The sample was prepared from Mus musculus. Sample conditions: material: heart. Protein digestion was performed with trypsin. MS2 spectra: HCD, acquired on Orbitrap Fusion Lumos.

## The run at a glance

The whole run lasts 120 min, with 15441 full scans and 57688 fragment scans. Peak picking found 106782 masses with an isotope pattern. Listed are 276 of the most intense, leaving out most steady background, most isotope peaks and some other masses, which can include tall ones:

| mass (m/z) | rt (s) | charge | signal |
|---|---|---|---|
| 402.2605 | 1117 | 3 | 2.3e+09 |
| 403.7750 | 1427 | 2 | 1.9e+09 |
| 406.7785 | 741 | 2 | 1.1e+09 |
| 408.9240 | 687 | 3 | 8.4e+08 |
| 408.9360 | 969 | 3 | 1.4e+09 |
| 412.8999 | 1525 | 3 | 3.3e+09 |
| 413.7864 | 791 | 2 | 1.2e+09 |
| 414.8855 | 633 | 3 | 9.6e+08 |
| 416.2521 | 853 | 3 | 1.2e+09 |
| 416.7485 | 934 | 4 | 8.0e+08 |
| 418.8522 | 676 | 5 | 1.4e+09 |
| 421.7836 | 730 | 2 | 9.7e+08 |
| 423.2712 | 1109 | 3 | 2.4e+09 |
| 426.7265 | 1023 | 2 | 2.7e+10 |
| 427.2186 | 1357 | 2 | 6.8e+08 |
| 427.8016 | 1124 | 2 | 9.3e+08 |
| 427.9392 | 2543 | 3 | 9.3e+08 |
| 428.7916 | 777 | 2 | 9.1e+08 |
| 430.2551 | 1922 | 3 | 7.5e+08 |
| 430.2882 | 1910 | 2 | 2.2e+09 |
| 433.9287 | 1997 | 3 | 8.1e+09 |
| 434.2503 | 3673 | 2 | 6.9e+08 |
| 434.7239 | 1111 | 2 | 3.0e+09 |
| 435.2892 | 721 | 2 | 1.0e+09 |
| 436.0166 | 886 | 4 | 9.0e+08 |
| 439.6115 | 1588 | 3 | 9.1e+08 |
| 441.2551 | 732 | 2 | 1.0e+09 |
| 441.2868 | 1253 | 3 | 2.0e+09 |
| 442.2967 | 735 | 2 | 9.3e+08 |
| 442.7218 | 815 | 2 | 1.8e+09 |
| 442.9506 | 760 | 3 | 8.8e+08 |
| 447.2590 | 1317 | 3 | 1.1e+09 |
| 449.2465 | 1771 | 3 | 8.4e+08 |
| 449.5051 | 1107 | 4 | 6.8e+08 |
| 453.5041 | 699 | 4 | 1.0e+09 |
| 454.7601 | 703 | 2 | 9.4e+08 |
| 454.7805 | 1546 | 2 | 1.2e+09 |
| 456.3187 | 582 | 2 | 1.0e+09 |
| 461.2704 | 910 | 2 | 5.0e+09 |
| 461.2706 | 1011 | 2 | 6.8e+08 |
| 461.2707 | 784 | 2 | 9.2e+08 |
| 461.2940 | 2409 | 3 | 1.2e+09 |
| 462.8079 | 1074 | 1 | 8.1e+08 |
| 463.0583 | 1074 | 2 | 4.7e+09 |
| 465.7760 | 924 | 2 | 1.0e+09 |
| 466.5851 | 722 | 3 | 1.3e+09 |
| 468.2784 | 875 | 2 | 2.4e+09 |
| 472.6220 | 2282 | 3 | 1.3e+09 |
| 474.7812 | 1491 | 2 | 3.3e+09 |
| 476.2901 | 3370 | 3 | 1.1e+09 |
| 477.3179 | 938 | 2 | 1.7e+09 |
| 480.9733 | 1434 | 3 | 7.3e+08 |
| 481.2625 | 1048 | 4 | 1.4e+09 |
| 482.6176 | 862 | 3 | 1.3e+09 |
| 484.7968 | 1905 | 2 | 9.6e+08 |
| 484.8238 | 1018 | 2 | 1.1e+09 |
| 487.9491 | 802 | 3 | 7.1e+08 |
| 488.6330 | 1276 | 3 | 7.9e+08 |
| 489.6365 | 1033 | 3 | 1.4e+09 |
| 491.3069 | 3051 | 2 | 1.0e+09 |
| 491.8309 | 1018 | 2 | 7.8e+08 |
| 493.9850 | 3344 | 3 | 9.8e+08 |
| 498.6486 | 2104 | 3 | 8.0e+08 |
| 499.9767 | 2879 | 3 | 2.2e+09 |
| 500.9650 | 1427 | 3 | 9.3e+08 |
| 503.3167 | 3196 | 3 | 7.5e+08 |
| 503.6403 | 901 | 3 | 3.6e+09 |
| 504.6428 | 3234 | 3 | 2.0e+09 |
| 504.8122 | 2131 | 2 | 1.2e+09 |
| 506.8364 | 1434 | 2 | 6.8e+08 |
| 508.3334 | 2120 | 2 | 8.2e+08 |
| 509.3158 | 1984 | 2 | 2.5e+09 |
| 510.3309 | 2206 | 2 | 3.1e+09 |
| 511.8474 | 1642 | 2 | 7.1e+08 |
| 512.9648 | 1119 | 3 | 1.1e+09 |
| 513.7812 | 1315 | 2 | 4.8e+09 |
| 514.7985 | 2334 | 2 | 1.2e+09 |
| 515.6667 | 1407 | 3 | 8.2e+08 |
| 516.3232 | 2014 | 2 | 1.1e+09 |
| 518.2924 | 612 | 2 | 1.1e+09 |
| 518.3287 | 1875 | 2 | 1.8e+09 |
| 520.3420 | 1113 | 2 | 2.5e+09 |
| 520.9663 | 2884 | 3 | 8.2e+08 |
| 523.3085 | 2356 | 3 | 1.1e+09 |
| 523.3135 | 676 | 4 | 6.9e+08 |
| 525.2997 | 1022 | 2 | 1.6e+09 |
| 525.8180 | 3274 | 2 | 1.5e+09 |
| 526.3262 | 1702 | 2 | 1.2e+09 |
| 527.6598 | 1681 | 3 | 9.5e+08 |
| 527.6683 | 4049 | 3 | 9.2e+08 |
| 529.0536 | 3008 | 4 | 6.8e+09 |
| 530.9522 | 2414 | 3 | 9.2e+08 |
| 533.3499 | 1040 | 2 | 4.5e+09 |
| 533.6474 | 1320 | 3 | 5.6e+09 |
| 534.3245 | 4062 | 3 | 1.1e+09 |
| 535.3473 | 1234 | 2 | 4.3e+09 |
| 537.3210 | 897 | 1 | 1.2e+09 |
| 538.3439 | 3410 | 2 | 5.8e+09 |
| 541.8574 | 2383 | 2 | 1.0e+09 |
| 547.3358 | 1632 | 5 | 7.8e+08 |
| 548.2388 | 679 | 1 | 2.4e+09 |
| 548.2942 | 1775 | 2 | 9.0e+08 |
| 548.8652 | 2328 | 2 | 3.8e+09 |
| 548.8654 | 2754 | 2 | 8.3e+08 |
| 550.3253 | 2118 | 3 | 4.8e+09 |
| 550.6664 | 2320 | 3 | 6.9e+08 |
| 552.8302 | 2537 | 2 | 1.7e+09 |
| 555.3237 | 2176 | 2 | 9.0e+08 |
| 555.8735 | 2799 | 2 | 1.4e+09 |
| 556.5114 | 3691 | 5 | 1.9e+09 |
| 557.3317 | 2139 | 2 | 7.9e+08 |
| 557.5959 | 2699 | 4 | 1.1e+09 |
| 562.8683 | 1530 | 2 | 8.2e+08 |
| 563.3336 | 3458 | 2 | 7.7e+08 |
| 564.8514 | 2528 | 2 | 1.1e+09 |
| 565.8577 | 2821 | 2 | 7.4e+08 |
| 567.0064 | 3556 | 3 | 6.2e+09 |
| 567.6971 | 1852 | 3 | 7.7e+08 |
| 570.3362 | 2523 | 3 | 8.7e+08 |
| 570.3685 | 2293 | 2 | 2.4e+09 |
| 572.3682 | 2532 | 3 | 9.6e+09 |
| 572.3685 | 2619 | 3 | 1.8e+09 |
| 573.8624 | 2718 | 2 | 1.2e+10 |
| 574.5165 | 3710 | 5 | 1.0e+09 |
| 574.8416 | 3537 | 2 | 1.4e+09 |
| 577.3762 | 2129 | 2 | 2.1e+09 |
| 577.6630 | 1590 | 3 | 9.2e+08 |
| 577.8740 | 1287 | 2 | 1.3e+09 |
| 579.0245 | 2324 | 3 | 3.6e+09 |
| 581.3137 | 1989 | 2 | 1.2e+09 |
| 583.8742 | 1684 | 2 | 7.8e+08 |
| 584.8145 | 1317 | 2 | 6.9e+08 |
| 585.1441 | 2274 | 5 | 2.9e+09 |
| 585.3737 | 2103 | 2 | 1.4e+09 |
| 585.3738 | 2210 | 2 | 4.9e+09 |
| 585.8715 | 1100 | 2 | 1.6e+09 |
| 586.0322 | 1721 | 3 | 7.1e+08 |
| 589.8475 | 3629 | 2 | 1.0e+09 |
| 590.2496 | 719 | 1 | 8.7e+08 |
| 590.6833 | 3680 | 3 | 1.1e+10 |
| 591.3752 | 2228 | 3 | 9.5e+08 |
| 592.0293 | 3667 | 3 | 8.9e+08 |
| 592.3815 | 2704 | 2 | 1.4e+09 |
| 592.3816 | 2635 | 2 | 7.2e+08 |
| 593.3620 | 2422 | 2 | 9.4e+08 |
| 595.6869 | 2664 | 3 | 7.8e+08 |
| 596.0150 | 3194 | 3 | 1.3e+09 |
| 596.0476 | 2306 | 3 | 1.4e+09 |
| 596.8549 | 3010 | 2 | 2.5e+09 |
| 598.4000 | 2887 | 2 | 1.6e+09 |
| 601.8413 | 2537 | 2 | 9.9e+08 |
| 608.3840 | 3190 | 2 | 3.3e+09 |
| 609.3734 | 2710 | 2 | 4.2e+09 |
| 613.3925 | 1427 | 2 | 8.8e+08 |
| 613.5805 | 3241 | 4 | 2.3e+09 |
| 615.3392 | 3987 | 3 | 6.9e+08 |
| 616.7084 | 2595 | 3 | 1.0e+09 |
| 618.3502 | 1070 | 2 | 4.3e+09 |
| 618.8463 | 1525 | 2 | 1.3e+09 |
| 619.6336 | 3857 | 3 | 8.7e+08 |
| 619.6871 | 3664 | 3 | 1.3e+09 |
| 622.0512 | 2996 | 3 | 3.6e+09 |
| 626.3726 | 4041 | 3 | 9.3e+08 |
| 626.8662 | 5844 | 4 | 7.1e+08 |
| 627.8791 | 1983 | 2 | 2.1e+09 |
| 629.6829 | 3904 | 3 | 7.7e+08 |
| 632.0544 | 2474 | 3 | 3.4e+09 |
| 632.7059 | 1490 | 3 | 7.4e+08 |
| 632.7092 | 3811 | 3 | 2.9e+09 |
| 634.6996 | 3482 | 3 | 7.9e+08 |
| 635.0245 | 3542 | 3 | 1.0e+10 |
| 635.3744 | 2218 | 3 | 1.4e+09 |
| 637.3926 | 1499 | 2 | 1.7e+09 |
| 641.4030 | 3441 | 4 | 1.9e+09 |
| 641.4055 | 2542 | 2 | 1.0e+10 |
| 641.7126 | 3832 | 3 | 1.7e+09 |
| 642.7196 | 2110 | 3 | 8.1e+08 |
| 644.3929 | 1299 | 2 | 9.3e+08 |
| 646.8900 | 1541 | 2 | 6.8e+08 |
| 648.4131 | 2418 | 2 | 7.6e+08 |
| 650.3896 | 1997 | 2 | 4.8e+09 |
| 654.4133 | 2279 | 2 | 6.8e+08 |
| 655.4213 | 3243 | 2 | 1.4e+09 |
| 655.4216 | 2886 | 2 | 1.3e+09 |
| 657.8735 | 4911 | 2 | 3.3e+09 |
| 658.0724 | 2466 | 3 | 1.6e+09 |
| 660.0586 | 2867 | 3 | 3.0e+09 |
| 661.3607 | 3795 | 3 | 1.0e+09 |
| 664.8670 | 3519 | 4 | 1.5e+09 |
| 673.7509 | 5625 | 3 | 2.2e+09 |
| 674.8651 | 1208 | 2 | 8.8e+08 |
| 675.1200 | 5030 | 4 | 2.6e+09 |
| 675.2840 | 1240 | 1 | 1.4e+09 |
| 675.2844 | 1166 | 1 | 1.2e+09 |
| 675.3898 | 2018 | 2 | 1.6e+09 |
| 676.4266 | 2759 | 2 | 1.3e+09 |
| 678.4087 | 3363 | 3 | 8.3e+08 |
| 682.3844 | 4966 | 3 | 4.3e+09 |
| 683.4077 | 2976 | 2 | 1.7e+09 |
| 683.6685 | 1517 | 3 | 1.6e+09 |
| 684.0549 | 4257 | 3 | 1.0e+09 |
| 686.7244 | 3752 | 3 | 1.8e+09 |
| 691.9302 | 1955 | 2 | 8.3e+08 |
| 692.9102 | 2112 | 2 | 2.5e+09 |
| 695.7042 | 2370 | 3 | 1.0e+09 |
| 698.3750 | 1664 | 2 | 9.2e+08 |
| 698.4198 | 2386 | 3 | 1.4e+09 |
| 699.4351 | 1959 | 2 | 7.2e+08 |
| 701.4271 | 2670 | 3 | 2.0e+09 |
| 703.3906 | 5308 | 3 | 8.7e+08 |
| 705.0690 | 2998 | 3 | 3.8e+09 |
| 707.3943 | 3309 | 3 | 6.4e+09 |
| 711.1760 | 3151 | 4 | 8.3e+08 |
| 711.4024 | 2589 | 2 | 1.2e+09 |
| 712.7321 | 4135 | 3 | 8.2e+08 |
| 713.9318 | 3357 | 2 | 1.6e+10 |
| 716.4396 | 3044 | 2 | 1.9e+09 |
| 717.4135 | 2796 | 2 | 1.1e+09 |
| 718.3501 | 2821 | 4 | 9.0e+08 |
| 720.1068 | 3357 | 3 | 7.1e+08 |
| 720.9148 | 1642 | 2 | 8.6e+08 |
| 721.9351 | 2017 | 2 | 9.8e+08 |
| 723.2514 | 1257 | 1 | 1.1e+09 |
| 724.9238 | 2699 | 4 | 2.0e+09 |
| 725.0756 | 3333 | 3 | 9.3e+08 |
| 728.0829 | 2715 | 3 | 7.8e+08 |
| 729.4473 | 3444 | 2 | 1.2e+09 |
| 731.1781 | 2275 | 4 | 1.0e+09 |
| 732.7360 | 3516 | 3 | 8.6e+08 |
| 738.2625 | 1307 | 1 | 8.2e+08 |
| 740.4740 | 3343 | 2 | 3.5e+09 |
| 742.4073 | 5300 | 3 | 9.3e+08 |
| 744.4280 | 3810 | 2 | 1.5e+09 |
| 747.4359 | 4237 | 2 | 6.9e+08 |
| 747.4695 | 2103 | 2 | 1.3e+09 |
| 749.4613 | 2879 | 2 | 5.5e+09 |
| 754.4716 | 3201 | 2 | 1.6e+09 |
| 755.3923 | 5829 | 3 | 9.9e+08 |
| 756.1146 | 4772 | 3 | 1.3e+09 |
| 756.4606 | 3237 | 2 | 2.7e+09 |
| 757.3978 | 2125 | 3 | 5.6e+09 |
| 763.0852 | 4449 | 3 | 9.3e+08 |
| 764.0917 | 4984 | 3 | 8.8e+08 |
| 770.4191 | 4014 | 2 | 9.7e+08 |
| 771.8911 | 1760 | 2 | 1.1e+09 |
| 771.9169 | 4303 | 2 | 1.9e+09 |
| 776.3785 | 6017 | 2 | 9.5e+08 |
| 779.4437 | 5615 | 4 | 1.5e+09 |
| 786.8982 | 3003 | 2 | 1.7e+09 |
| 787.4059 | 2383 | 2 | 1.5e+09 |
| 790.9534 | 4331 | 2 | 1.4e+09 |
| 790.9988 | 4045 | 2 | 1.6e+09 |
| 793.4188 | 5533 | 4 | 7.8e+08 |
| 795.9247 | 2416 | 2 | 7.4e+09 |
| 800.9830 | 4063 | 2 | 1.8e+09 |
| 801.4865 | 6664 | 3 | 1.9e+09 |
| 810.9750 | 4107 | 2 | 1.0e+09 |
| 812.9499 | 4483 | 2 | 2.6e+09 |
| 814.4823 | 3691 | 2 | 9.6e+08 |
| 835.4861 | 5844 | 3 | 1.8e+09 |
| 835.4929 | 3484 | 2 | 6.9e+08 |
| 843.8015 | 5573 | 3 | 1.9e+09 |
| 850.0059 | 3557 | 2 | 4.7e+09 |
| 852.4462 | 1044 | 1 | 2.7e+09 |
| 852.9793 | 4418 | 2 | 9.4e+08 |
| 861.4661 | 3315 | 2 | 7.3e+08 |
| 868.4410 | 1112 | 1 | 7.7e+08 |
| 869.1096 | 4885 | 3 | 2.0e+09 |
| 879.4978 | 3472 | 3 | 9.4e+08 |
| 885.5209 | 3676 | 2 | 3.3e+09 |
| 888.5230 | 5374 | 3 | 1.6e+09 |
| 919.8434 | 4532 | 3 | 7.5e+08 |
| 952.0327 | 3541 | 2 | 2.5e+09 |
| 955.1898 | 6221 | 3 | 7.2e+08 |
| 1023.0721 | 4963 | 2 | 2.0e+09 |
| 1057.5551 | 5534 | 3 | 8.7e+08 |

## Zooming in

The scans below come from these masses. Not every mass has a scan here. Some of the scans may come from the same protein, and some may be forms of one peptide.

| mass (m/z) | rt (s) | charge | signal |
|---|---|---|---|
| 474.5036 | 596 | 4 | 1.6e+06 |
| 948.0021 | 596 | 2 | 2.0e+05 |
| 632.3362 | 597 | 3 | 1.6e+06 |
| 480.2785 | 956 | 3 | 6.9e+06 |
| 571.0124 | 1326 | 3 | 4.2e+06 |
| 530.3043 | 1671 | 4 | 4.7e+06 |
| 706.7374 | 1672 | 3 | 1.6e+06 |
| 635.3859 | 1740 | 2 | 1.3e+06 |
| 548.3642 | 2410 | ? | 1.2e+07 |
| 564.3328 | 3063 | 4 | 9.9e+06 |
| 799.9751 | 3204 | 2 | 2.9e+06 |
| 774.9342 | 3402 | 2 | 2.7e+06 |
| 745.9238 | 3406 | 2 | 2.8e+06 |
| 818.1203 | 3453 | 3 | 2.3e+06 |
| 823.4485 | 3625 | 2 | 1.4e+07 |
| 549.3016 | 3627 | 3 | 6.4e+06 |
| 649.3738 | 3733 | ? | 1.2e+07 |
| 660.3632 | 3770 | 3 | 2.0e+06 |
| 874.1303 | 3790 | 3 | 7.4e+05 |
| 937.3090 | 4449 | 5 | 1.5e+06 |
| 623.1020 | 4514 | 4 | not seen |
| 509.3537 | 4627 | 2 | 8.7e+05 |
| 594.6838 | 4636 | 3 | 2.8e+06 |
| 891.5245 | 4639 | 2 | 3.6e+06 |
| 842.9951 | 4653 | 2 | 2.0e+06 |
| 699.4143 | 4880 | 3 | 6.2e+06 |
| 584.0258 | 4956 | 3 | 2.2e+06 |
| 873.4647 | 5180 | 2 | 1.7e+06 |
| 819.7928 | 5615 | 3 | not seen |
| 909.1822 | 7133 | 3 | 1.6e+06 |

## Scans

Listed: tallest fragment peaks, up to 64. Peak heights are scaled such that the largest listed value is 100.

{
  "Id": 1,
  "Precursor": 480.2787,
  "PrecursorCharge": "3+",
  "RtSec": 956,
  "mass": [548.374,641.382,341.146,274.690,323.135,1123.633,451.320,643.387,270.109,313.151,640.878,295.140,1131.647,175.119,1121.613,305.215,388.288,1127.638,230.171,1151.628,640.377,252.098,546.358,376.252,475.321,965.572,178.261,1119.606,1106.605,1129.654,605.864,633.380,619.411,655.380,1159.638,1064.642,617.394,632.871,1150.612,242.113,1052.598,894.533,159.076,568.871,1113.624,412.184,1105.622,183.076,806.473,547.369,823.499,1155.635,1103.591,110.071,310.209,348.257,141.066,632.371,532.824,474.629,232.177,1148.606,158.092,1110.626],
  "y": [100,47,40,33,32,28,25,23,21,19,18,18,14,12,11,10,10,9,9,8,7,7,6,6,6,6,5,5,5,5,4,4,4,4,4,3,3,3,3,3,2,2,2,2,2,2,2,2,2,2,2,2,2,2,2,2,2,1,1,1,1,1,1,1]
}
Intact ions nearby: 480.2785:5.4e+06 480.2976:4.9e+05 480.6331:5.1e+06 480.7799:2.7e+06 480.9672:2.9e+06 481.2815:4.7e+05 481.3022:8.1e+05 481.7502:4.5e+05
Matched peaks:
ion	m/z
y2++	274.690
cleaved tag	305.215
a1	348.257
b1	376.252
y1	451.320
y2	548.374
Call: [+304.2071]-AWAEEPK[+304.2071], 80%
From: Carbamoyl-phosphate synthetase 2, aspartate transcarbamylase, and dihydroorotase (Cad, F6S3Z3), if the peptide is right
Probably co-isolated: [+304.2071]-AVAASK[+304.2071]ER [z=3] - y1 175.119, b2 475.321, b3 546.358, b4 617.394, y4 823.499, y5 894.533, y6 965.572, y7 1064.642

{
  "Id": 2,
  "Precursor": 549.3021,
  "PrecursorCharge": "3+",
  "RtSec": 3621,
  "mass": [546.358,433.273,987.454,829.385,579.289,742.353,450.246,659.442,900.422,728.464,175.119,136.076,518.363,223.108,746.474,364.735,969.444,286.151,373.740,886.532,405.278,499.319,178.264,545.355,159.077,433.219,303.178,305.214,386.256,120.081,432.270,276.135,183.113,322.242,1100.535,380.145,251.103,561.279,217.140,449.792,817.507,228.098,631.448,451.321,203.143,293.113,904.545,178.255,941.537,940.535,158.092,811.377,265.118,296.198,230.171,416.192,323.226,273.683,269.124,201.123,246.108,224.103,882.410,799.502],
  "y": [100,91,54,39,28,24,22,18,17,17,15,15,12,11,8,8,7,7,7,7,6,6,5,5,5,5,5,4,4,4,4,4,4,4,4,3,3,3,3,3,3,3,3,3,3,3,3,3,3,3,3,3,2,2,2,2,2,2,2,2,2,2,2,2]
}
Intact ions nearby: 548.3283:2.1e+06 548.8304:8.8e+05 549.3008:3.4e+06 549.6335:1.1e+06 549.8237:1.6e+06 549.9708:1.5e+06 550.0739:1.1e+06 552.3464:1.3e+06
Matched peaks:
ion	m/z
imm. F	120.081
imm. Y	136.076
y1-NH3	158.092
internal SA	159.077
y1	175.119
internal LS-H2O	183.113
internal LS	201.123
internal SY-CO	223.108
internal SAS-H2O	228.098
internal SAS	246.108
internal SY	251.103
internal YE-CO	265.118
internal FQ	276.135
y2-NH3	286.151
internal YE	293.113
y2	303.178
cleaved tag	305.214
internal SYE	380.145
a1	405.278
y3-NH3	433.219
b1	433.273
y3	450.246
a2	518.363
b2	546.358
y4-H2O	561.279
y4	579.289
a3	631.448
b3	659.442
b4-H2O	728.464
y5	742.353
b4	746.474
b5-H2O	799.502
y6-H2O	811.377
b5	817.507
y6	829.385
y7-H2O	882.410
b6-H2O	886.532
y7	900.422
b6	904.545
y8-H2O	969.444
y8	987.454
y9	1100.535
Call: [+304.2071]-QLLSASYEFQR, 99%
From: m-AAA protease-interacting protein 1, mitochondrial (Maip1, Q8BHE8)

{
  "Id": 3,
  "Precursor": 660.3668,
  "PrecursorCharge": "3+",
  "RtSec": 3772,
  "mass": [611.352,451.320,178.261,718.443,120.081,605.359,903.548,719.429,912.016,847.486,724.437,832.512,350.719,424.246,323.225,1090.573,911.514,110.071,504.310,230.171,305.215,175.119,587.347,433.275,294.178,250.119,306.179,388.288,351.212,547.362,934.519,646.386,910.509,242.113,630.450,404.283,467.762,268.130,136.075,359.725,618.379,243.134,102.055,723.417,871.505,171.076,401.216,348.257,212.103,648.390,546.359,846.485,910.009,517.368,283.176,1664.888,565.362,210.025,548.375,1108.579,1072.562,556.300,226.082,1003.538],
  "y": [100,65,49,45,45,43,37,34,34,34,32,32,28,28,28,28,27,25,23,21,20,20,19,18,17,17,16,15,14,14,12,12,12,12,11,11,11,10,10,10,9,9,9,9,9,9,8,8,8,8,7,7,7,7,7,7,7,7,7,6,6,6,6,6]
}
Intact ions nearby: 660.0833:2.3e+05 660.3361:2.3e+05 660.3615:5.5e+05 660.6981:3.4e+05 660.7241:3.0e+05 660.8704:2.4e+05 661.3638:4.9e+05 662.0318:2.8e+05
Matched peaks:
ion	m/z
imm. E	102.055
imm. F	120.081
internal LE	243.134
cleaved tag	305.215
y2++	306.179
b1	433.275
y1	451.320
b2	504.310
b3-H2O	587.347
b3	605.359
y2	611.352
b4	718.443
y3	724.437
b5	847.486
y4	871.505
b6	934.519
b7-H2O	1003.538
b8-H2O	1090.573
b8	1108.579
Call: [+304.2071]-QATLESSSFLC[+57.0215]K[+304.2071], 99%
From: Guanylate cyclase soluble subunit alpha-2 (Gucy1a2, F8VQK3)

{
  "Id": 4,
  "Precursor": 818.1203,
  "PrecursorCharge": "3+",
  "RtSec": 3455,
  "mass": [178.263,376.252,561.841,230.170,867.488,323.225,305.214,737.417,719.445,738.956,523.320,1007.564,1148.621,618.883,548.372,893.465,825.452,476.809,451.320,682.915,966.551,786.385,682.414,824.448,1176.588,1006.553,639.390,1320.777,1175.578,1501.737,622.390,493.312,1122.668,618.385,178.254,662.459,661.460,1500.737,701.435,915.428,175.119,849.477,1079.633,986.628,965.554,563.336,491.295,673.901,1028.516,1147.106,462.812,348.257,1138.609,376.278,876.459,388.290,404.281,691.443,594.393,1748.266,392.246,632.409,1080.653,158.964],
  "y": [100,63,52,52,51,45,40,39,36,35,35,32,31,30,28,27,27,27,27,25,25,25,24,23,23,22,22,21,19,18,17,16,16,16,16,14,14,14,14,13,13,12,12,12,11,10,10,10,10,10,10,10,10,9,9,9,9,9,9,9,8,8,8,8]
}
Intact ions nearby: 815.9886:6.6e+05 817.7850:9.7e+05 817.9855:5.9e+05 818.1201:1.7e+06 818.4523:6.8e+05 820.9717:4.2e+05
Matched peaks:
ion	m/z
y1	175.119
cleaved tag	305.214
b1	392.246
b3++	476.809
b6++	639.390
y7	786.385
y8	915.428
y9	1028.516
y10	1175.578
y10 M+1	1176.588
y13	1500.737
y13 M+1	1501.737
Call: [+304.2071]-SK[+304.2071]QPLDFIEGNQNTPR, 90%
From: Inactive phospholipase C-like protein 1 (Plcl1, Q3USB7)

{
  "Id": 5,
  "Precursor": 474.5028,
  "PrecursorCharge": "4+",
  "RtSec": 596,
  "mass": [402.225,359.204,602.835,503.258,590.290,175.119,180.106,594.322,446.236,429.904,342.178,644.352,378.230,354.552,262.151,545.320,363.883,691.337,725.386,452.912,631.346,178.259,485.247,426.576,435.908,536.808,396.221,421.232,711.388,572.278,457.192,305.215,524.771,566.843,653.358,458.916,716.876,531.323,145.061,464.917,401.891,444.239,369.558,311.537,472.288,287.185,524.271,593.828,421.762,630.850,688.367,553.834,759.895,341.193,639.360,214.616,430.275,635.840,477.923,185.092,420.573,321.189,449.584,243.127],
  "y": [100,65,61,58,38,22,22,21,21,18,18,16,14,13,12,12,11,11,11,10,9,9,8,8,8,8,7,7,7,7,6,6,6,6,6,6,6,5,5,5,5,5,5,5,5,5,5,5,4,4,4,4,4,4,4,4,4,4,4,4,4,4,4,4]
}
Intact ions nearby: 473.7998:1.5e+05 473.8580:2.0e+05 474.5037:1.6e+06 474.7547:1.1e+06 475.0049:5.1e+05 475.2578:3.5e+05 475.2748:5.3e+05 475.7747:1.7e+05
Matched peaks:
ion	m/z
internal SG	145.061
y1	175.119
y3++	180.106
internal SP	185.092
y4-H2O++	214.616
y5-H2O++	243.127
y2	262.151
b4+++	287.185
cleaved tag	305.215
y3-H2O	341.193
y3-NH3	342.178
y3	359.204
b6+++	363.883
b7+++	402.225
b4-NH3++	421.762
b4++	430.275
b8+++	435.908
y4	446.236
b9+++	464.917
b5-NH3++	472.288
y5-H2O	485.247
y5	503.258
b6-NH3++	536.808
b6++	545.320
y6-H2O	572.278
y6	590.290
b7-H2O++	593.828
b7-NH3++	594.322
b7++	602.835
b8-H2O++	644.352
b8++	653.358
b9-NH3++	688.367
y7	691.337
b10-NH3++	716.876
b10++	725.386
b11-H2O++	759.895
Call: [+304.2071]-RRLETEDTSGSPSR, 99%
From: Lamin-B2 (Lmnb2, P21619)

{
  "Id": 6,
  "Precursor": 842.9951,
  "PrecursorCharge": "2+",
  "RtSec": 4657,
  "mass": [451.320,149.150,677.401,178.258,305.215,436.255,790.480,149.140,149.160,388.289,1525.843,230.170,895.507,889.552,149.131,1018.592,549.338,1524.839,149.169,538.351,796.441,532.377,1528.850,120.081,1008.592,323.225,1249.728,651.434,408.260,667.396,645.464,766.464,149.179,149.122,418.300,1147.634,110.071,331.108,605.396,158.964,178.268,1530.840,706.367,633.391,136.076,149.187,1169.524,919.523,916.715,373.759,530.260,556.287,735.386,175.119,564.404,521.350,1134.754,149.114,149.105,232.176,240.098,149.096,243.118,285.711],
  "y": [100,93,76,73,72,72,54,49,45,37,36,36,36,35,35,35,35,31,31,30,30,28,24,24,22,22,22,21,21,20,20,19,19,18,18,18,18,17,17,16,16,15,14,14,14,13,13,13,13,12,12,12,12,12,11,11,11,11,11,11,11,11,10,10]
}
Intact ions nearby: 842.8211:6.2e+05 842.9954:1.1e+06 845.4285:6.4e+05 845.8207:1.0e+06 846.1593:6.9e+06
Matched peaks:
ion	m/z
cleaved tag	305.215
a1	408.260
b1	436.255
y1	451.320
a2	521.350
y2	538.351
b2	549.338
y3	667.396
b3	677.401
b4	790.480
y4	796.441
b5	889.552
y5	895.507
y6	1008.592
b6	1018.592
b7	1147.634
y8	1249.728
Call: [+304.2071]-MLQLVEESK[+304.2071], 99%
From: Synaptosomal-associated protein 25 (Snap25, P60879)

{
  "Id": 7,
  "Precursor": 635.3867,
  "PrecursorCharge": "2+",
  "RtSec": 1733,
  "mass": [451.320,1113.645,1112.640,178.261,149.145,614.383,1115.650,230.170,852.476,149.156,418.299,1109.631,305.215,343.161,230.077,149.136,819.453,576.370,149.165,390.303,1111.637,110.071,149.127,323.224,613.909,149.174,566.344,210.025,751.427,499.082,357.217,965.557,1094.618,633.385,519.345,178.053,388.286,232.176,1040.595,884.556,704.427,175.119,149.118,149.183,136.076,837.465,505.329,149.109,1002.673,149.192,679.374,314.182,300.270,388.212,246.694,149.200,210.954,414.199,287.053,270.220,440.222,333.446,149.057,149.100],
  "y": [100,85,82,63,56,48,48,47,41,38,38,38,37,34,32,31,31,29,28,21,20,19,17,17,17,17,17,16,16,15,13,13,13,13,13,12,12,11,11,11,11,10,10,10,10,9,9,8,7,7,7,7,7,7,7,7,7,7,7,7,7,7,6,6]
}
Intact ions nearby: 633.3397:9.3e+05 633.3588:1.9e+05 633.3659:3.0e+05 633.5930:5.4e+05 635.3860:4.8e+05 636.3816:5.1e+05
Matched peaks:
ion	m/z
cleaved tag	305.215
a1	390.303
b1	418.299
y1	451.320
b2	519.345
y2	566.344
b3	576.370
b4	633.385
b5	704.427
y5	751.427
b6	819.453
y6	852.476
Call: [+304.2071]-LTGGADK[+304.2071], 99%
From: Pre-mRNA-processing factor 19 (Prpf19, Q99KP6) (or a close relative)

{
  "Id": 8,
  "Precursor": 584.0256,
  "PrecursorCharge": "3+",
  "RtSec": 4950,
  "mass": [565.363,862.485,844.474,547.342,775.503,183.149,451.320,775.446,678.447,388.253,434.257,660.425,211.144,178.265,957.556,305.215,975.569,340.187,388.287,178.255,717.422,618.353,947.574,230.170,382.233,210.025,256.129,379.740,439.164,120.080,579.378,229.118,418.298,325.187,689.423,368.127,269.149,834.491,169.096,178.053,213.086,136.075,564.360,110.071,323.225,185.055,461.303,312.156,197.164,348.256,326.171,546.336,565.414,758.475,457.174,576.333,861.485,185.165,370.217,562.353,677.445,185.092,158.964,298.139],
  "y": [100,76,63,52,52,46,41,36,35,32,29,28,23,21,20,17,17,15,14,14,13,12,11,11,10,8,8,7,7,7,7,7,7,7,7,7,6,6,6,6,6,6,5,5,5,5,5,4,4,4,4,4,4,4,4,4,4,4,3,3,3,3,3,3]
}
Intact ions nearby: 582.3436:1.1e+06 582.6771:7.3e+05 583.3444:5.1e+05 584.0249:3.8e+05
Matched peaks:
ion	m/z
internal LP-CO	183.149
internal LP	211.144
internal LD	229.118
cleaved tag	305.215
internal PLN	325.187
y4-NH3++	379.740
y4++	388.253
b1	434.257
y1	451.320
b2	547.342
y2	565.363
b3	660.425
y3	678.447
y4-NH3	758.475
b4	775.446
y4	775.503
a5	834.491
b5-H2O	844.474
b5	862.485
a6	947.574
b6-H2O	957.556
b6	975.569
Call: [+304.2071]-ELLDSLPLNK[+304.2071], 99%
From: Cell division cycle protein 16 homolog (Cdc16, Q8R349)

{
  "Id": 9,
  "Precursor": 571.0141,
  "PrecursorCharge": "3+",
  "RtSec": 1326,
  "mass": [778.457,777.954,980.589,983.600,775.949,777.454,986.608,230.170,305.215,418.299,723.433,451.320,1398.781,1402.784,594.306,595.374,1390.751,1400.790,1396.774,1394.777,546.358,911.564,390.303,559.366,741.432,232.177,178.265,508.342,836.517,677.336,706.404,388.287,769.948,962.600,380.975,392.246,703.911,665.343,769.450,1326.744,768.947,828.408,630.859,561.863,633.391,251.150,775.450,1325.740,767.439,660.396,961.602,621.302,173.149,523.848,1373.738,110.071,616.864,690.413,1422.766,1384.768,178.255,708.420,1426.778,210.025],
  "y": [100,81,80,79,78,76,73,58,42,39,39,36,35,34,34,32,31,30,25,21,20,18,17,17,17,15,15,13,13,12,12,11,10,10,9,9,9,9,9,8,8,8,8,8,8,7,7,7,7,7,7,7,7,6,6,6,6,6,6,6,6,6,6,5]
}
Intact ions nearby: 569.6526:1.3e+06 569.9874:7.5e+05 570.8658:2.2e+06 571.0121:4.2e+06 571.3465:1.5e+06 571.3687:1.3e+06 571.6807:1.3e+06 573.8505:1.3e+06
Matched peaks:
ion	m/z
cleaved tag	305.215
b1	392.246
y1	451.320
y3++	523.848
y4++	559.366
b3	594.306
b6++	630.859
y6++	660.396
b4	665.343
b5	828.408
Call: [+304.2071]-SSDAYK[+304.2071]K[+304.2071], 90%
From: Synaptosomal-associated protein 25 (Snap25, P60879)

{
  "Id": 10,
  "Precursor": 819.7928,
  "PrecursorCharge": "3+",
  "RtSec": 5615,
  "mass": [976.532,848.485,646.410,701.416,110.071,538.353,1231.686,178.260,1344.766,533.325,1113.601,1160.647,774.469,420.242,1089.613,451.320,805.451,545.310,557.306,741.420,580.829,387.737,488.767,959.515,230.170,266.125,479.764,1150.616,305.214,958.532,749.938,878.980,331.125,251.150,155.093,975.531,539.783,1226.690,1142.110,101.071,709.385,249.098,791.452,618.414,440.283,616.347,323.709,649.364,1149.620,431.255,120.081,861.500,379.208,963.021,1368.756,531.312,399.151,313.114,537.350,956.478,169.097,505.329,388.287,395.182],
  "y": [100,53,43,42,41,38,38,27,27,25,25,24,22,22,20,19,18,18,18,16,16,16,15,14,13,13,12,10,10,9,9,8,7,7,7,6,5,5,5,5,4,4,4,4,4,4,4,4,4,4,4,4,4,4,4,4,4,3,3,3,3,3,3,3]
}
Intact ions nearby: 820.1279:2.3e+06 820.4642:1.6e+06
Matched peaks:
ion	m/z
imm. Q	101.071
imm. H	110.071
imm. F	120.081
internal LH	251.150
internal HQ	266.125
cleaved tag	305.214
internal QSD-H2O	313.114
internal QSD	331.125
internal LHQ	379.208
b1	420.242
y1	451.320
a2	505.329
b2	533.325
y2	538.353
y6++	557.306
a3	618.414
b3	646.410
y8++	649.364
y3	701.416
b11++	741.420
b4	774.469
b12++	805.451
y4	848.485
b5	861.500
b13++	878.980
y14++	963.021
b6	976.532
b7	1089.613
y6	1113.601
b8	1160.647
y7	1226.690
b9	1231.686
b10	1344.766
y9	1368.756
Call: [+304.2071]-DLIQSDIAALHQFYSK[+304.2071], 99%
From: N-lysine methyltransferase SMYD2 (Smyd2, Q8R5A0)

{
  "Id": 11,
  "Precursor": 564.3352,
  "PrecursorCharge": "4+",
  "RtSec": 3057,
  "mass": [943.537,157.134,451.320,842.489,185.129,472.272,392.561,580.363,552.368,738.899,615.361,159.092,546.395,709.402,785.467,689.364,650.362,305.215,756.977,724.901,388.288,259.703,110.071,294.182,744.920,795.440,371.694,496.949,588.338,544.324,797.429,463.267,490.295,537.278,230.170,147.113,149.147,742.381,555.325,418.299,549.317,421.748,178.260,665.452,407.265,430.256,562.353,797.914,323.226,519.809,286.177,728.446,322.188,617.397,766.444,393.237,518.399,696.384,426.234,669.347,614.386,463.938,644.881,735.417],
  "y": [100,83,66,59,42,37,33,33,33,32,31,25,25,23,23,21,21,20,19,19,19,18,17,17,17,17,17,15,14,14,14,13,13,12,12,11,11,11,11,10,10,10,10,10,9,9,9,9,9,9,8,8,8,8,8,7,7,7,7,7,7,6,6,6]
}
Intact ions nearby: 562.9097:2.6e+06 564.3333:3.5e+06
Matched peaks:
ion	m/z
imm. H	110.071
cleaved tag	305.215
b4++	371.694
y1	451.320
b2	490.295
y2	552.368
y3	665.452
b10++	689.364
b11++	738.899
b4	742.381
y11++	756.977
b12++	795.440
Call: [+304.2071]-GQHDPDRPIGVLLTK[+304.2071], 99%
From: Tight junction protein 2 (Tjp2, Q9Z0U1)

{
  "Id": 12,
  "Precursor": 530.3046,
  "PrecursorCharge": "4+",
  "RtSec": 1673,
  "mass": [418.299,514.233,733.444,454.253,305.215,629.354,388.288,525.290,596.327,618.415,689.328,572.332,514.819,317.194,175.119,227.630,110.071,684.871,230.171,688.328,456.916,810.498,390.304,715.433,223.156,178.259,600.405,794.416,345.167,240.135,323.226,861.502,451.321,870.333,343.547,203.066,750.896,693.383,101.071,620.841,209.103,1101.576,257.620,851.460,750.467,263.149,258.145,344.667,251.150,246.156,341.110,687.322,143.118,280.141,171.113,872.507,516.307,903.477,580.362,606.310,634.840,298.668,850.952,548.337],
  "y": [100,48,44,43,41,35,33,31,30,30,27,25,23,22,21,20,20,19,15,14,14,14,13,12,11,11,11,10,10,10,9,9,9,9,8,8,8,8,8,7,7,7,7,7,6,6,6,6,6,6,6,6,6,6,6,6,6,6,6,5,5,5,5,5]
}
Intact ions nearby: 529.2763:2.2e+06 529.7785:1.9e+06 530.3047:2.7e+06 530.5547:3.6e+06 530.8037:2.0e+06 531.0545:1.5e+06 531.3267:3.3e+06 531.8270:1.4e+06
Matched peaks:
ion	m/z
imm. Q	101.071
imm. H	110.071
y1	175.119
internal SD	203.066
internal AH	209.103
y4++	227.630
y2	246.156
y5++	263.149
internal AAH	280.141
y6++	298.668
cleaved tag	305.215
y3	317.194
y7+++	343.547
a1	390.304
b1	418.299
y4	454.253
y7++	514.819
y5	525.290
internal DK[+304.2071]	548.337
y8++	572.332
y6	596.327
b3-H2O	600.405
b3	618.415
y9-NH3++	620.841
y9++	629.354
y10-NH3++	684.871
y10++	693.383
b4-H2O	715.433
b4	733.444
y11++	750.896
y12++	794.416
y13++	850.952
y13++ M+1	851.460
b5	861.502
Call: [+304.2071]-LLSDQNDK[+304.2071]AAHAAR, 99%
From: Lamin-B2 (Lmnb2, P21619)

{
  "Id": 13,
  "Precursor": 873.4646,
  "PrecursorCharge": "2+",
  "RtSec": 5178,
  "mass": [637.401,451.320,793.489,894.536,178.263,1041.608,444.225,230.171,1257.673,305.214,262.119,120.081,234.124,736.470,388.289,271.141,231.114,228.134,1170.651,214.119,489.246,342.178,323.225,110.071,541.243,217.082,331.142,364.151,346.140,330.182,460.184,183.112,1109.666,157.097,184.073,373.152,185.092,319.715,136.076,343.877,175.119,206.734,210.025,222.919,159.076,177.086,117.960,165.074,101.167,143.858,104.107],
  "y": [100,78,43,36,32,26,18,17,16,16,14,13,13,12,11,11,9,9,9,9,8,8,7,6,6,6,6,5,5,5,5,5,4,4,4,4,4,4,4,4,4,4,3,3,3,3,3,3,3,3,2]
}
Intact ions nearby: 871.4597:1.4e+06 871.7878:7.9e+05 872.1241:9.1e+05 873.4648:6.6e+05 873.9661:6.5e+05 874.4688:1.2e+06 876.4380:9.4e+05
Matched peaks:
ion	m/z
imm. F	120.081
internal GV	157.097
internal TG	159.076
internal VN	214.119
internal SE	217.082
b3	228.134
internal NF-CO	234.124
internal NF	262.119
internal GVN	271.141
cleaved tag	305.214
b4	342.178
internal FSE-H2O	346.140
internal FSE	364.151
internal TGVW	444.225
y1	451.320
b5	489.246
y2	637.401
y3	736.470
y4	793.489
y5	894.536
y6	1041.608
y7	1170.651
y8	1257.673
Call: AGVNFSEFTGVWK[+304.2071], 99%
From: Programmed cell death protein 6 (Pdcd6, P12815)

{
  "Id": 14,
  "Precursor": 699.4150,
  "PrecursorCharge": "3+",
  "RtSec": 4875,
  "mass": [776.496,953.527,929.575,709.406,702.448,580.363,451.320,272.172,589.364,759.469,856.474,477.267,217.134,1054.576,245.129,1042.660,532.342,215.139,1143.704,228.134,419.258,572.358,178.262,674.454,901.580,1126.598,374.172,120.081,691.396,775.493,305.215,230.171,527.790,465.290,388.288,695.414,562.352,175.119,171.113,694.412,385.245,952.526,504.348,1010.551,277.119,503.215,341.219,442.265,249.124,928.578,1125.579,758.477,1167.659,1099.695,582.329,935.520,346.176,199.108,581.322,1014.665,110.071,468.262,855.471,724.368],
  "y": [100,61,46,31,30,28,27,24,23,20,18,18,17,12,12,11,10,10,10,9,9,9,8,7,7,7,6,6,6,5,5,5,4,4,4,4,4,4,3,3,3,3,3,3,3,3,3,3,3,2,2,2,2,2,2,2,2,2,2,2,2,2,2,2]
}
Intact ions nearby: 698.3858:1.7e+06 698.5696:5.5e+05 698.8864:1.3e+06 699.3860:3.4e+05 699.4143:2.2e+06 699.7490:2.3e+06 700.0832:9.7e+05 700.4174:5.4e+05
Matched peaks: no ion series assigned
Call: none found

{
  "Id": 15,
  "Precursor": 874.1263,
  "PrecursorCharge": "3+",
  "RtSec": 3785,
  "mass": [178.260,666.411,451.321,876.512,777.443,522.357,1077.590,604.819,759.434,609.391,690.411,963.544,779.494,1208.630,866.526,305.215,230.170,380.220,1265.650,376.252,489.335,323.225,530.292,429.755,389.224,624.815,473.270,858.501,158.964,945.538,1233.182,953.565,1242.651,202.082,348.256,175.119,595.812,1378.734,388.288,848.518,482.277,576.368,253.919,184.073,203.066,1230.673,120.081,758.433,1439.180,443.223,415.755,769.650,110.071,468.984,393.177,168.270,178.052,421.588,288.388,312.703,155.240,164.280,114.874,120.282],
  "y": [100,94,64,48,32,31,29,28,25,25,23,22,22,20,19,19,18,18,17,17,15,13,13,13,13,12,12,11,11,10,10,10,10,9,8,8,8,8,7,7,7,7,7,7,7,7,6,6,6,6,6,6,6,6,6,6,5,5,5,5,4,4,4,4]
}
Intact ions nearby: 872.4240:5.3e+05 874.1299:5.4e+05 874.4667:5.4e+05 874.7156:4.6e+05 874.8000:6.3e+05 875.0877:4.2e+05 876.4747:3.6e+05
Matched peaks:
ion	m/z
internal SN-H2O	184.073
internal SN	202.082
internal SD	203.066
cleaved tag	305.215
a1	348.256
b1	376.252
y1	451.321
b2	489.335
y2	522.357
b3	576.368
y3	609.391
y4	666.411
b4	690.411
b5-H2O	759.434
b5	777.443
y5	779.494
y6-H2O	848.518
b6-H2O	858.501
y6	866.526
b6	876.512
b7-H2O	945.538
y7	953.565
b7	963.544
b8	1077.590
b9	1208.630
y10	1242.651
b10	1265.650
b11	1378.734
Call: [+304.2071]-ALSNSVSNMGLSDSSSLGSAK[+304.2071], 90%
From: Forkhead box protein O3 (Foxo3, Q9WVH4)

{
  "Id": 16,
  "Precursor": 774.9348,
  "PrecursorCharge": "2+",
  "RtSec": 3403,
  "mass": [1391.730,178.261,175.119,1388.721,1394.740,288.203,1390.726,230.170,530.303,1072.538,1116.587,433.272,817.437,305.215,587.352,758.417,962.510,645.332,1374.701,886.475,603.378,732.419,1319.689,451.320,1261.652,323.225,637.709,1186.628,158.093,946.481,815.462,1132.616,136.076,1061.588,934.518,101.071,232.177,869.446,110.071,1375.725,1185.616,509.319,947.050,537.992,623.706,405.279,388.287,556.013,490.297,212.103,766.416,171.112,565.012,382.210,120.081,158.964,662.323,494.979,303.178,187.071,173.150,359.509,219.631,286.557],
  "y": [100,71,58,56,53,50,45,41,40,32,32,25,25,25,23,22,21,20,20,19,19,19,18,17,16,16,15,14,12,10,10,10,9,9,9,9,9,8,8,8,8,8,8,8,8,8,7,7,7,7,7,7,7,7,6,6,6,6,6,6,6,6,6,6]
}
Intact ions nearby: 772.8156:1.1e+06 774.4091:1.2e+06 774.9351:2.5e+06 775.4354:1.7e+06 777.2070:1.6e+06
Matched peaks:
ion	m/z
imm. Q	101.071
y1-NH3	158.093
y1	175.119
y2	288.203
cleaved tag	305.215
a1	405.279
b1	433.272
b2	490.297
y5	587.352
b3	603.378
b4	732.419
parent-NH3++	766.416
b5-H2O	815.462
y7	817.437
a6	934.518
y8	946.481
b6	962.510
b7	1061.588
y10	1116.587
b8	1132.616
b9	1261.652
Call: [+304.2071]-QGLETEVAELR, 99%
From: Lamin-B2 (Lmnb2, P21619)

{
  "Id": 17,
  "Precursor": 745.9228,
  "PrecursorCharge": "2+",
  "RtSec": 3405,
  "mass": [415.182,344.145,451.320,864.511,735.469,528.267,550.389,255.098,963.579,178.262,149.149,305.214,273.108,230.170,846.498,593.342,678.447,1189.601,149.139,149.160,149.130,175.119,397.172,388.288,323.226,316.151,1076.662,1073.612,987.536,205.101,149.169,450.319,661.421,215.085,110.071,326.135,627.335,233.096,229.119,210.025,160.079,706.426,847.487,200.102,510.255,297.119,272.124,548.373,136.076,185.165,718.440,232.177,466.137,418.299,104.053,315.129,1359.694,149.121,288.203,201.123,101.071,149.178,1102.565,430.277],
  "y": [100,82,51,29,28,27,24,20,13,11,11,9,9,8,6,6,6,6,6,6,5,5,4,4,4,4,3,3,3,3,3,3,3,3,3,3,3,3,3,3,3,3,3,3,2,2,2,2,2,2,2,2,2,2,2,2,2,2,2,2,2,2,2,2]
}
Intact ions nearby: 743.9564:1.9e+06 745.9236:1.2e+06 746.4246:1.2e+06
Matched peaks:
ion	m/z
imm. Q	101.071
internal VE-CO	201.123
internal VE	229.119
b2-H2O	255.098
internal EAA	272.124
b2	273.108
internal EGQ-H2O	297.119
cleaved tag	305.214
internal EGQ	315.129
a3	316.151
b3-H2O	326.135
b3	344.145
b4-H2O	397.172
b4	415.182
y1	451.320
b5-H2O	510.255
b5	528.267
y2	550.389
b6	627.335
y3-NH3	661.421
y3	678.447
y4-NH3	718.440
y4	735.469
y5-H2O	846.498
y5-NH3	847.487
y5	864.511
y6	963.579
y7	1076.662
Call: [+42.0106]-TEAALVEGQVK[+304.2071], 99%
From: Protein Dok-7 (Dok7, Q18PE0)

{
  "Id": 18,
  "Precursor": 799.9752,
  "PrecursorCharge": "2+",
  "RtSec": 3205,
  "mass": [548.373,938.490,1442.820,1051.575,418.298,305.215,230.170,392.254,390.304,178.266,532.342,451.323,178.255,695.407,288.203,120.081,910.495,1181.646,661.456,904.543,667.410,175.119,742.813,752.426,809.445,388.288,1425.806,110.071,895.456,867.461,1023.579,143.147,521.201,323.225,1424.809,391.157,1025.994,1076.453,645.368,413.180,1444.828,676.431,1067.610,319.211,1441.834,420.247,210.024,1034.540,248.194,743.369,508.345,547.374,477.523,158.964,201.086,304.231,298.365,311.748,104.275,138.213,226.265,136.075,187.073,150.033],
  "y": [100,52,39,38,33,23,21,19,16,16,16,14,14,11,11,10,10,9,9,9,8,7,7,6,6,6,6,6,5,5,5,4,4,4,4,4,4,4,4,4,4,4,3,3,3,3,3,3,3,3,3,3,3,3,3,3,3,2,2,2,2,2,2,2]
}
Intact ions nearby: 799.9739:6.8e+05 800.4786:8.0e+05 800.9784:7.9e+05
Matched peaks:
ion	m/z
imm. Y	136.075
internal GE	187.073
cleaved tag	305.215
a1	390.304
b1	418.298
y1	451.323
b2	532.342
y2	548.373
y3	661.456
a3	667.410
b3	695.407
b4	752.426
b5	809.445
y6	904.543
a6	910.495
b6	938.490
a7	1023.579
b7-NH3	1034.540
b7	1051.575
y7	1067.610
y8	1181.646
Call: [+304.2071]-INYGGEIPK[+304.2071], 99%
From: SEC14-like 3 (S. cerevisiae) (Sec14l3, Q5SQ27)

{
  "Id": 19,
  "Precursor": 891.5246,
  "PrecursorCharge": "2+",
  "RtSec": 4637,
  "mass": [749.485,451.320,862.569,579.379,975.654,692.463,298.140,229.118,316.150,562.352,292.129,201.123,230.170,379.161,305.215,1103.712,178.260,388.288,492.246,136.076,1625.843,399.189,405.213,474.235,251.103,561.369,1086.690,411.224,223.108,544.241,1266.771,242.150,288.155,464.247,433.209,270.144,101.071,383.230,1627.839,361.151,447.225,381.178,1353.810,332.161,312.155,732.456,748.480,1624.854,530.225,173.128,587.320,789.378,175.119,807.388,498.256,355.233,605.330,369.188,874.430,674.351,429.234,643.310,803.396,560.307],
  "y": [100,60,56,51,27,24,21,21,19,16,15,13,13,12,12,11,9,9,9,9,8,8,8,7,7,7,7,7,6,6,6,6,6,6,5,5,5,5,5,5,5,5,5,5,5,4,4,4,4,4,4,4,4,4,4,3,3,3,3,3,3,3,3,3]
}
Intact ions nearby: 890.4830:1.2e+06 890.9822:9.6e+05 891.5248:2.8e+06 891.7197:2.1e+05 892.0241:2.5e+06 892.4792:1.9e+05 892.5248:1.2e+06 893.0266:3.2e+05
Matched peaks:
ion	m/z
imm. Q	101.071
imm. Y	136.076
a2	201.123
internal SY-CO	223.108
b2	229.118
internal QL	242.150
internal SY	251.103
a3	288.155
internal YQ	292.129
b3-H2O	298.140
cleaved tag	305.215
b3	316.150
internal QLL	355.233
internal SYQ-H2O	361.151
internal SYQ	379.161
internal YQL	405.213
b4-H2O	411.224
b4	429.234
y1	451.320
internal LSYQ	492.246
b5-H2O	498.256
y2-H2O	561.369
y2-NH3	562.352
y2	579.379
y3	692.463
y4-NH3	732.456
y4	749.485
b7-H2O	789.378
b7	807.388
y5	862.569
y6	975.654
y7-NH3	1086.690
y7	1103.712
y8	1266.771
y9	1353.810
Call: VESLSYQLLGLQK[+304.2071], 99%
From: Lamin-B2 (Lmnb2, P21619)

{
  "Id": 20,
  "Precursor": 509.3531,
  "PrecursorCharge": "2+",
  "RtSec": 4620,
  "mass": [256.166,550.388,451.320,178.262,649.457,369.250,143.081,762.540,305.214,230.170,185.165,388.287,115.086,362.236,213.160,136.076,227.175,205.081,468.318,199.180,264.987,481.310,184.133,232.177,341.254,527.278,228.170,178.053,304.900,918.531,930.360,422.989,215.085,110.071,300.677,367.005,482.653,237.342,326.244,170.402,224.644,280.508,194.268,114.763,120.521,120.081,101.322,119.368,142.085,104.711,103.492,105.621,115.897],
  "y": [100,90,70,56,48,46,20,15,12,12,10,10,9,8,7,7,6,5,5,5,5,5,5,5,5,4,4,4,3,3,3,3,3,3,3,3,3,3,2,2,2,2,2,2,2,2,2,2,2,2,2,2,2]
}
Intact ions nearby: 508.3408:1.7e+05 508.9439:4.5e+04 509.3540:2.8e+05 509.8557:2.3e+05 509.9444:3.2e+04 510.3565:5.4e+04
Matched peaks:
ion	m/z
internal AA-CO	115.086
internal AA	143.081
internal IV-CO	185.165
internal IV	213.160
a3	228.170
b3	256.166
cleaved tag	305.214
a4	341.254
b4	369.250
y1	451.320
b5	468.318
y2	550.388
y3	649.457
y4	762.540
Call: IAAIVVK[+304.2071], 85%
From: Tight junction protein 2 (Tjp2, Q9Z0U1)

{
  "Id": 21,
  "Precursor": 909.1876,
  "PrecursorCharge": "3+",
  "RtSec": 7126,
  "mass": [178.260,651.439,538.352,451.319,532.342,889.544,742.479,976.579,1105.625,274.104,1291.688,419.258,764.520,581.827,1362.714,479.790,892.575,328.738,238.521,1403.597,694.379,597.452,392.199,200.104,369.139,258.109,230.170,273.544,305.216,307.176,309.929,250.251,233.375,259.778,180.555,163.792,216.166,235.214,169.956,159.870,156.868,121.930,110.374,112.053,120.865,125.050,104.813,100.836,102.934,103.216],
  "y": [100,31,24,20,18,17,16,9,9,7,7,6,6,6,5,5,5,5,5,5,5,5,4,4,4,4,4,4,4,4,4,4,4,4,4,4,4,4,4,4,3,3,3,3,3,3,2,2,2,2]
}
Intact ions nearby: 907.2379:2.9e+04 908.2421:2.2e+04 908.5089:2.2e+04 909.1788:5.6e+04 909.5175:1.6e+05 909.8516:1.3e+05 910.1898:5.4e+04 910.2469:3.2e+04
Matched peaks:
ion	m/z
internal AQ	200.104
internal QE	258.109
internal SEG	274.104
cleaved tag	305.216
b1	419.258
y1	451.319
b2	532.342
y2	538.352
y3	651.439
b4	742.479
y4	764.520
b5	889.544
y5	892.575
b6	976.579
b7	1105.625
b9	1291.688
b10	1362.714
Call: [+304.2071]-NLPLFSEGEAQELTQILSK[+304.2071], 90%
From: Synaptosomal-associated protein 47 (Snap47, Q8R570)

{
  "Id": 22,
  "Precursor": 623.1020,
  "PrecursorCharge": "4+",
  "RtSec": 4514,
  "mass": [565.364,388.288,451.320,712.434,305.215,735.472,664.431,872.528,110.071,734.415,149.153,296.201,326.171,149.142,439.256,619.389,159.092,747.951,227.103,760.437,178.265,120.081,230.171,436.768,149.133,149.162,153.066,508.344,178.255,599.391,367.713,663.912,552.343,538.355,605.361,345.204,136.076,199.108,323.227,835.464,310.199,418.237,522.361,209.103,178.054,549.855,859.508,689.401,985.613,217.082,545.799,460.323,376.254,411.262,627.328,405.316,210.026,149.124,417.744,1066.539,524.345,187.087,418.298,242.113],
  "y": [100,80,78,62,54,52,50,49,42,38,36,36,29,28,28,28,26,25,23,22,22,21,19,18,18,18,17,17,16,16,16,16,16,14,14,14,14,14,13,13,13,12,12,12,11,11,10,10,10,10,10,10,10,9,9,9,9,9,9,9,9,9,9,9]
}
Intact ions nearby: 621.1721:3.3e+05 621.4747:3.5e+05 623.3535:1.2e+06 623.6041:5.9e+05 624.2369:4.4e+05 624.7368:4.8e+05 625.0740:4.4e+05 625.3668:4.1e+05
Matched peaks:
ion	m/z
imm. H	110.071
imm. W	159.092
internal PE-CO	199.108
internal HA	209.103
internal DT	217.082
internal PE	227.103
cleaved tag	305.215
b2++	310.199
internal PEV	326.171
b3++	367.713
a1	405.316
b4++	418.237
y6++	436.768
internal PEVI	439.256
y1	451.320
y2	508.344
y8++	549.855
internal PEVIL	552.343
y3	565.364
y9++	599.391
b2	619.389
y10++	663.912
y4	664.431
internal PEVILH	689.401
y11++	712.434
b3	734.415
y5	735.472
y12++	747.951
b4	835.464
y6	872.528
y7	985.613
b6	1066.539
Call: K[+304.2071]WDTC[+57.0215]APEVILHAVGGK[+304.2071], 98%
From: 3'(2'),5'-bisphosphate nucleotidase 1 (Bpnt1, Q9Z0S1)

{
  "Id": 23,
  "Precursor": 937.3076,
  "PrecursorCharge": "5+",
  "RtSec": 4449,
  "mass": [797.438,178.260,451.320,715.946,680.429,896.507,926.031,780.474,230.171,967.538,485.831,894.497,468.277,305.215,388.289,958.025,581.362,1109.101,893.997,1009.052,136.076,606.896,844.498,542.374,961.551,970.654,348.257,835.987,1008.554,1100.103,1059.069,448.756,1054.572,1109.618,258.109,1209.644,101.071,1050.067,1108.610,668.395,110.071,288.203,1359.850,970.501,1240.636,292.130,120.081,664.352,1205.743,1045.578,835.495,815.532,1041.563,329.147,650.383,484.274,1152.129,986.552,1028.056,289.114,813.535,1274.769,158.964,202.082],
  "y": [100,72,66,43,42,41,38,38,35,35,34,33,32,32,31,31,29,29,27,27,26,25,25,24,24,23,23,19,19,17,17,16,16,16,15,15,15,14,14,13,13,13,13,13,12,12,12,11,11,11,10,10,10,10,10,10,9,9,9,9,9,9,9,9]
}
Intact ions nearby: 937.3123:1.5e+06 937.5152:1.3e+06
Matched peaks:
ion	m/z
imm. Q	101.071
imm. F	120.081
imm. Y	136.076
internal QE	258.109
internal YQ	292.130
cleaved tag	305.215
internal QEA	329.147
y1	451.320
b1	468.277
y3++	485.831
y4++	542.374
b2	581.362
y5++	606.896
b3-H2O	650.383
b3	668.395
y6++	680.429
y7++	715.946
y8++	780.474
b4	797.438
y9-H2O++	835.495
y9-NH3++	835.987
y9++	844.498
b11++	893.997
b11++ M+1	894.497
b5	896.507
y10++	926.031
b12++	958.025
y11++	961.551
b6	967.538
y3	970.654
b13++	1008.554
b13++ M+1	1009.052
b14-H2O++	1050.067
b7	1054.572
b14++	1059.069
b15-NH3++	1100.103
b15++	1108.610
b16++	1152.129
b17++	1209.644
b9	1240.636
y6	1359.850
Call: [+304.2071]-YLSEVASGENK[+304.2071]QTTVSN[+0.9840]SQQAYQEAFEISK[+304.2071]K[+304.2071], 50%; or [+304.2071]-YLSEVASGENK[+304.2071]QTTVSNSQQAYQEAFEISK[+304.2071]K[+304.2071] isolated at M+1, 25%; or [+304.2071]-YLSEVASGENK[+304.2071]QTTVSNSQQ[+0.9840]AYQEAFEISK[+304.2071]K[+304.2071], 5%; or [+304.2071]-YLSEVASGENK[+304.2071]QTTVSNSQ[+0.9840]QAYQEAFEISK[+304.2071]K[+304.2071], 5%
The extra dalton could be deamidation or an isotope peak.
From: 14-3-3 protein beta/alpha (Ywhab, Q9CQV8)

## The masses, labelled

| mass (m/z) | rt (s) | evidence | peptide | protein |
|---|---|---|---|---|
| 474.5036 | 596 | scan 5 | [+304.2071]-RRLETEDTSGSPSR | Lmnb2 |
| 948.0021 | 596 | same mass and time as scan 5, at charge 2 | [+304.2071]-RRLETEDTSGSPSR | Lmnb2 |
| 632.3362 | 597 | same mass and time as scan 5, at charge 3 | [+304.2071]-RRLETEDTSGSPSR | Lmnb2 |
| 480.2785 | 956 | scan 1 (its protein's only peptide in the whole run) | [+304.2071]-AWAEEPK[+304.2071] (uncertain) | Cad, if the peptide is right (rests on one peptide) |
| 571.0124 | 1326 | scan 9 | [+304.2071]-SSDAYK[+304.2071]K[+304.2071] | Snap25 |
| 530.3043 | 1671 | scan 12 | [+304.2071]-LLSDQNDK[+304.2071]AAHAAR | Lmnb2 |
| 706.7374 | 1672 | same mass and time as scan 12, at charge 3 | [+304.2071]-LLSDQNDK[+304.2071]AAHAAR | Lmnb2 |
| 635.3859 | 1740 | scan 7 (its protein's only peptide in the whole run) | [+304.2071]-LTGGADK[+304.2071] | Prpf19 (or a close relative) (rests on one peptide) |
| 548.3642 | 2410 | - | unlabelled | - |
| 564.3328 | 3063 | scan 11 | [+304.2071]-GQHDPDRPIGVLLTK[+304.2071] | Tjp2 |
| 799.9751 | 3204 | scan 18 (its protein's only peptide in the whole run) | [+304.2071]-INYGGEIPK[+304.2071] | Sec14l3 (rests on one peptide) |
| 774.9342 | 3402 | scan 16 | [+304.2071]-QGLETEVAELR | Lmnb2 |
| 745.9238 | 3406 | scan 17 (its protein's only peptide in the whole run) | [+42.0106]-TEAALVEGQVK[+304.2071] | Dok7 (rests on one peptide) |
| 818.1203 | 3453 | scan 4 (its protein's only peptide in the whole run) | [+304.2071]-SK[+304.2071]QPLDFIEGNQNTPR | Plcl1 (rests on one peptide) |
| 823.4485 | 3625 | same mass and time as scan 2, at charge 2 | [+304.2071]-QLLSASYEFQR | Maip1 |
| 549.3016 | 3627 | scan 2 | [+304.2071]-QLLSASYEFQR | Maip1 |
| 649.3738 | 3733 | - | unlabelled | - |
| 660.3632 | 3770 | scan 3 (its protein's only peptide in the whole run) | [+304.2071]-QATLESSSFLC[+57.0215]K[+304.2071] | Gucy1a2 (rests on one peptide) |
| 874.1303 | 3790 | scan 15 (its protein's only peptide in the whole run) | [+304.2071]-ALSNSVSNMGLSDSSSLGSAK[+304.2071] | Foxo3 (rests on one peptide) |
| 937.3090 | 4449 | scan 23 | [+304.2071]-YLSEVASGENK[+304.2071]QTTVSN[+0.9840]SQQAYQEAFEISK[+304.2071]K[+304.2071] (uncertain) | Ywhab |
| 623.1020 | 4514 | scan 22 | K[+304.2071]WDTC[+57.0215]APEVILHAVGGK[+304.2071] | Bpnt1 |
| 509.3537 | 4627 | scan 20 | IAAIVVK[+304.2071] | Tjp2 |
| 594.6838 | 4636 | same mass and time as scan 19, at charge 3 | VESLSYQLLGLQK[+304.2071] | Lmnb2 |
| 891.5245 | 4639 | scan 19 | VESLSYQLLGLQK[+304.2071] | Lmnb2 |
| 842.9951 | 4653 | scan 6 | [+304.2071]-MLQLVEESK[+304.2071] | Snap25 |
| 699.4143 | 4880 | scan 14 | unlabelled | - |
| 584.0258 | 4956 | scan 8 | [+304.2071]-ELLDSLPLNK[+304.2071] | Cdc16 |
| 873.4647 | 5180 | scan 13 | AGVNFSEFTGVWK[+304.2071] | Pdcd6 |
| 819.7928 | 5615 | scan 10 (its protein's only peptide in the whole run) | [+304.2071]-DLIQSDIAALHQFYSK[+304.2071] | Smyd2 (rests on one peptide) |
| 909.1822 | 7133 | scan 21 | [+304.2071]-NLPLFSEGEAQELTQILSK[+304.2071] | Snap47 |

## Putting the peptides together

- Scans 5, 12, 16 and 19: 4 peptides of Lamin-B2 (Lmnb2, P21619). These scans cover residues 149-159, 269-282, 292-304 and 417-430 of its 596 residues.
- Scans 6 and 9: 2 peptides of Synaptosomal-associated protein 25 (Snap25, P60879). These scans cover residues 32-40 and 97-103 of its 206 residues.
- Scans 11 and 20: 2 peptides of Tight junction protein 2 (Tjp2, Q9Z0U1). These scans cover residues 88-94 and 278-292 of its 1167 residues.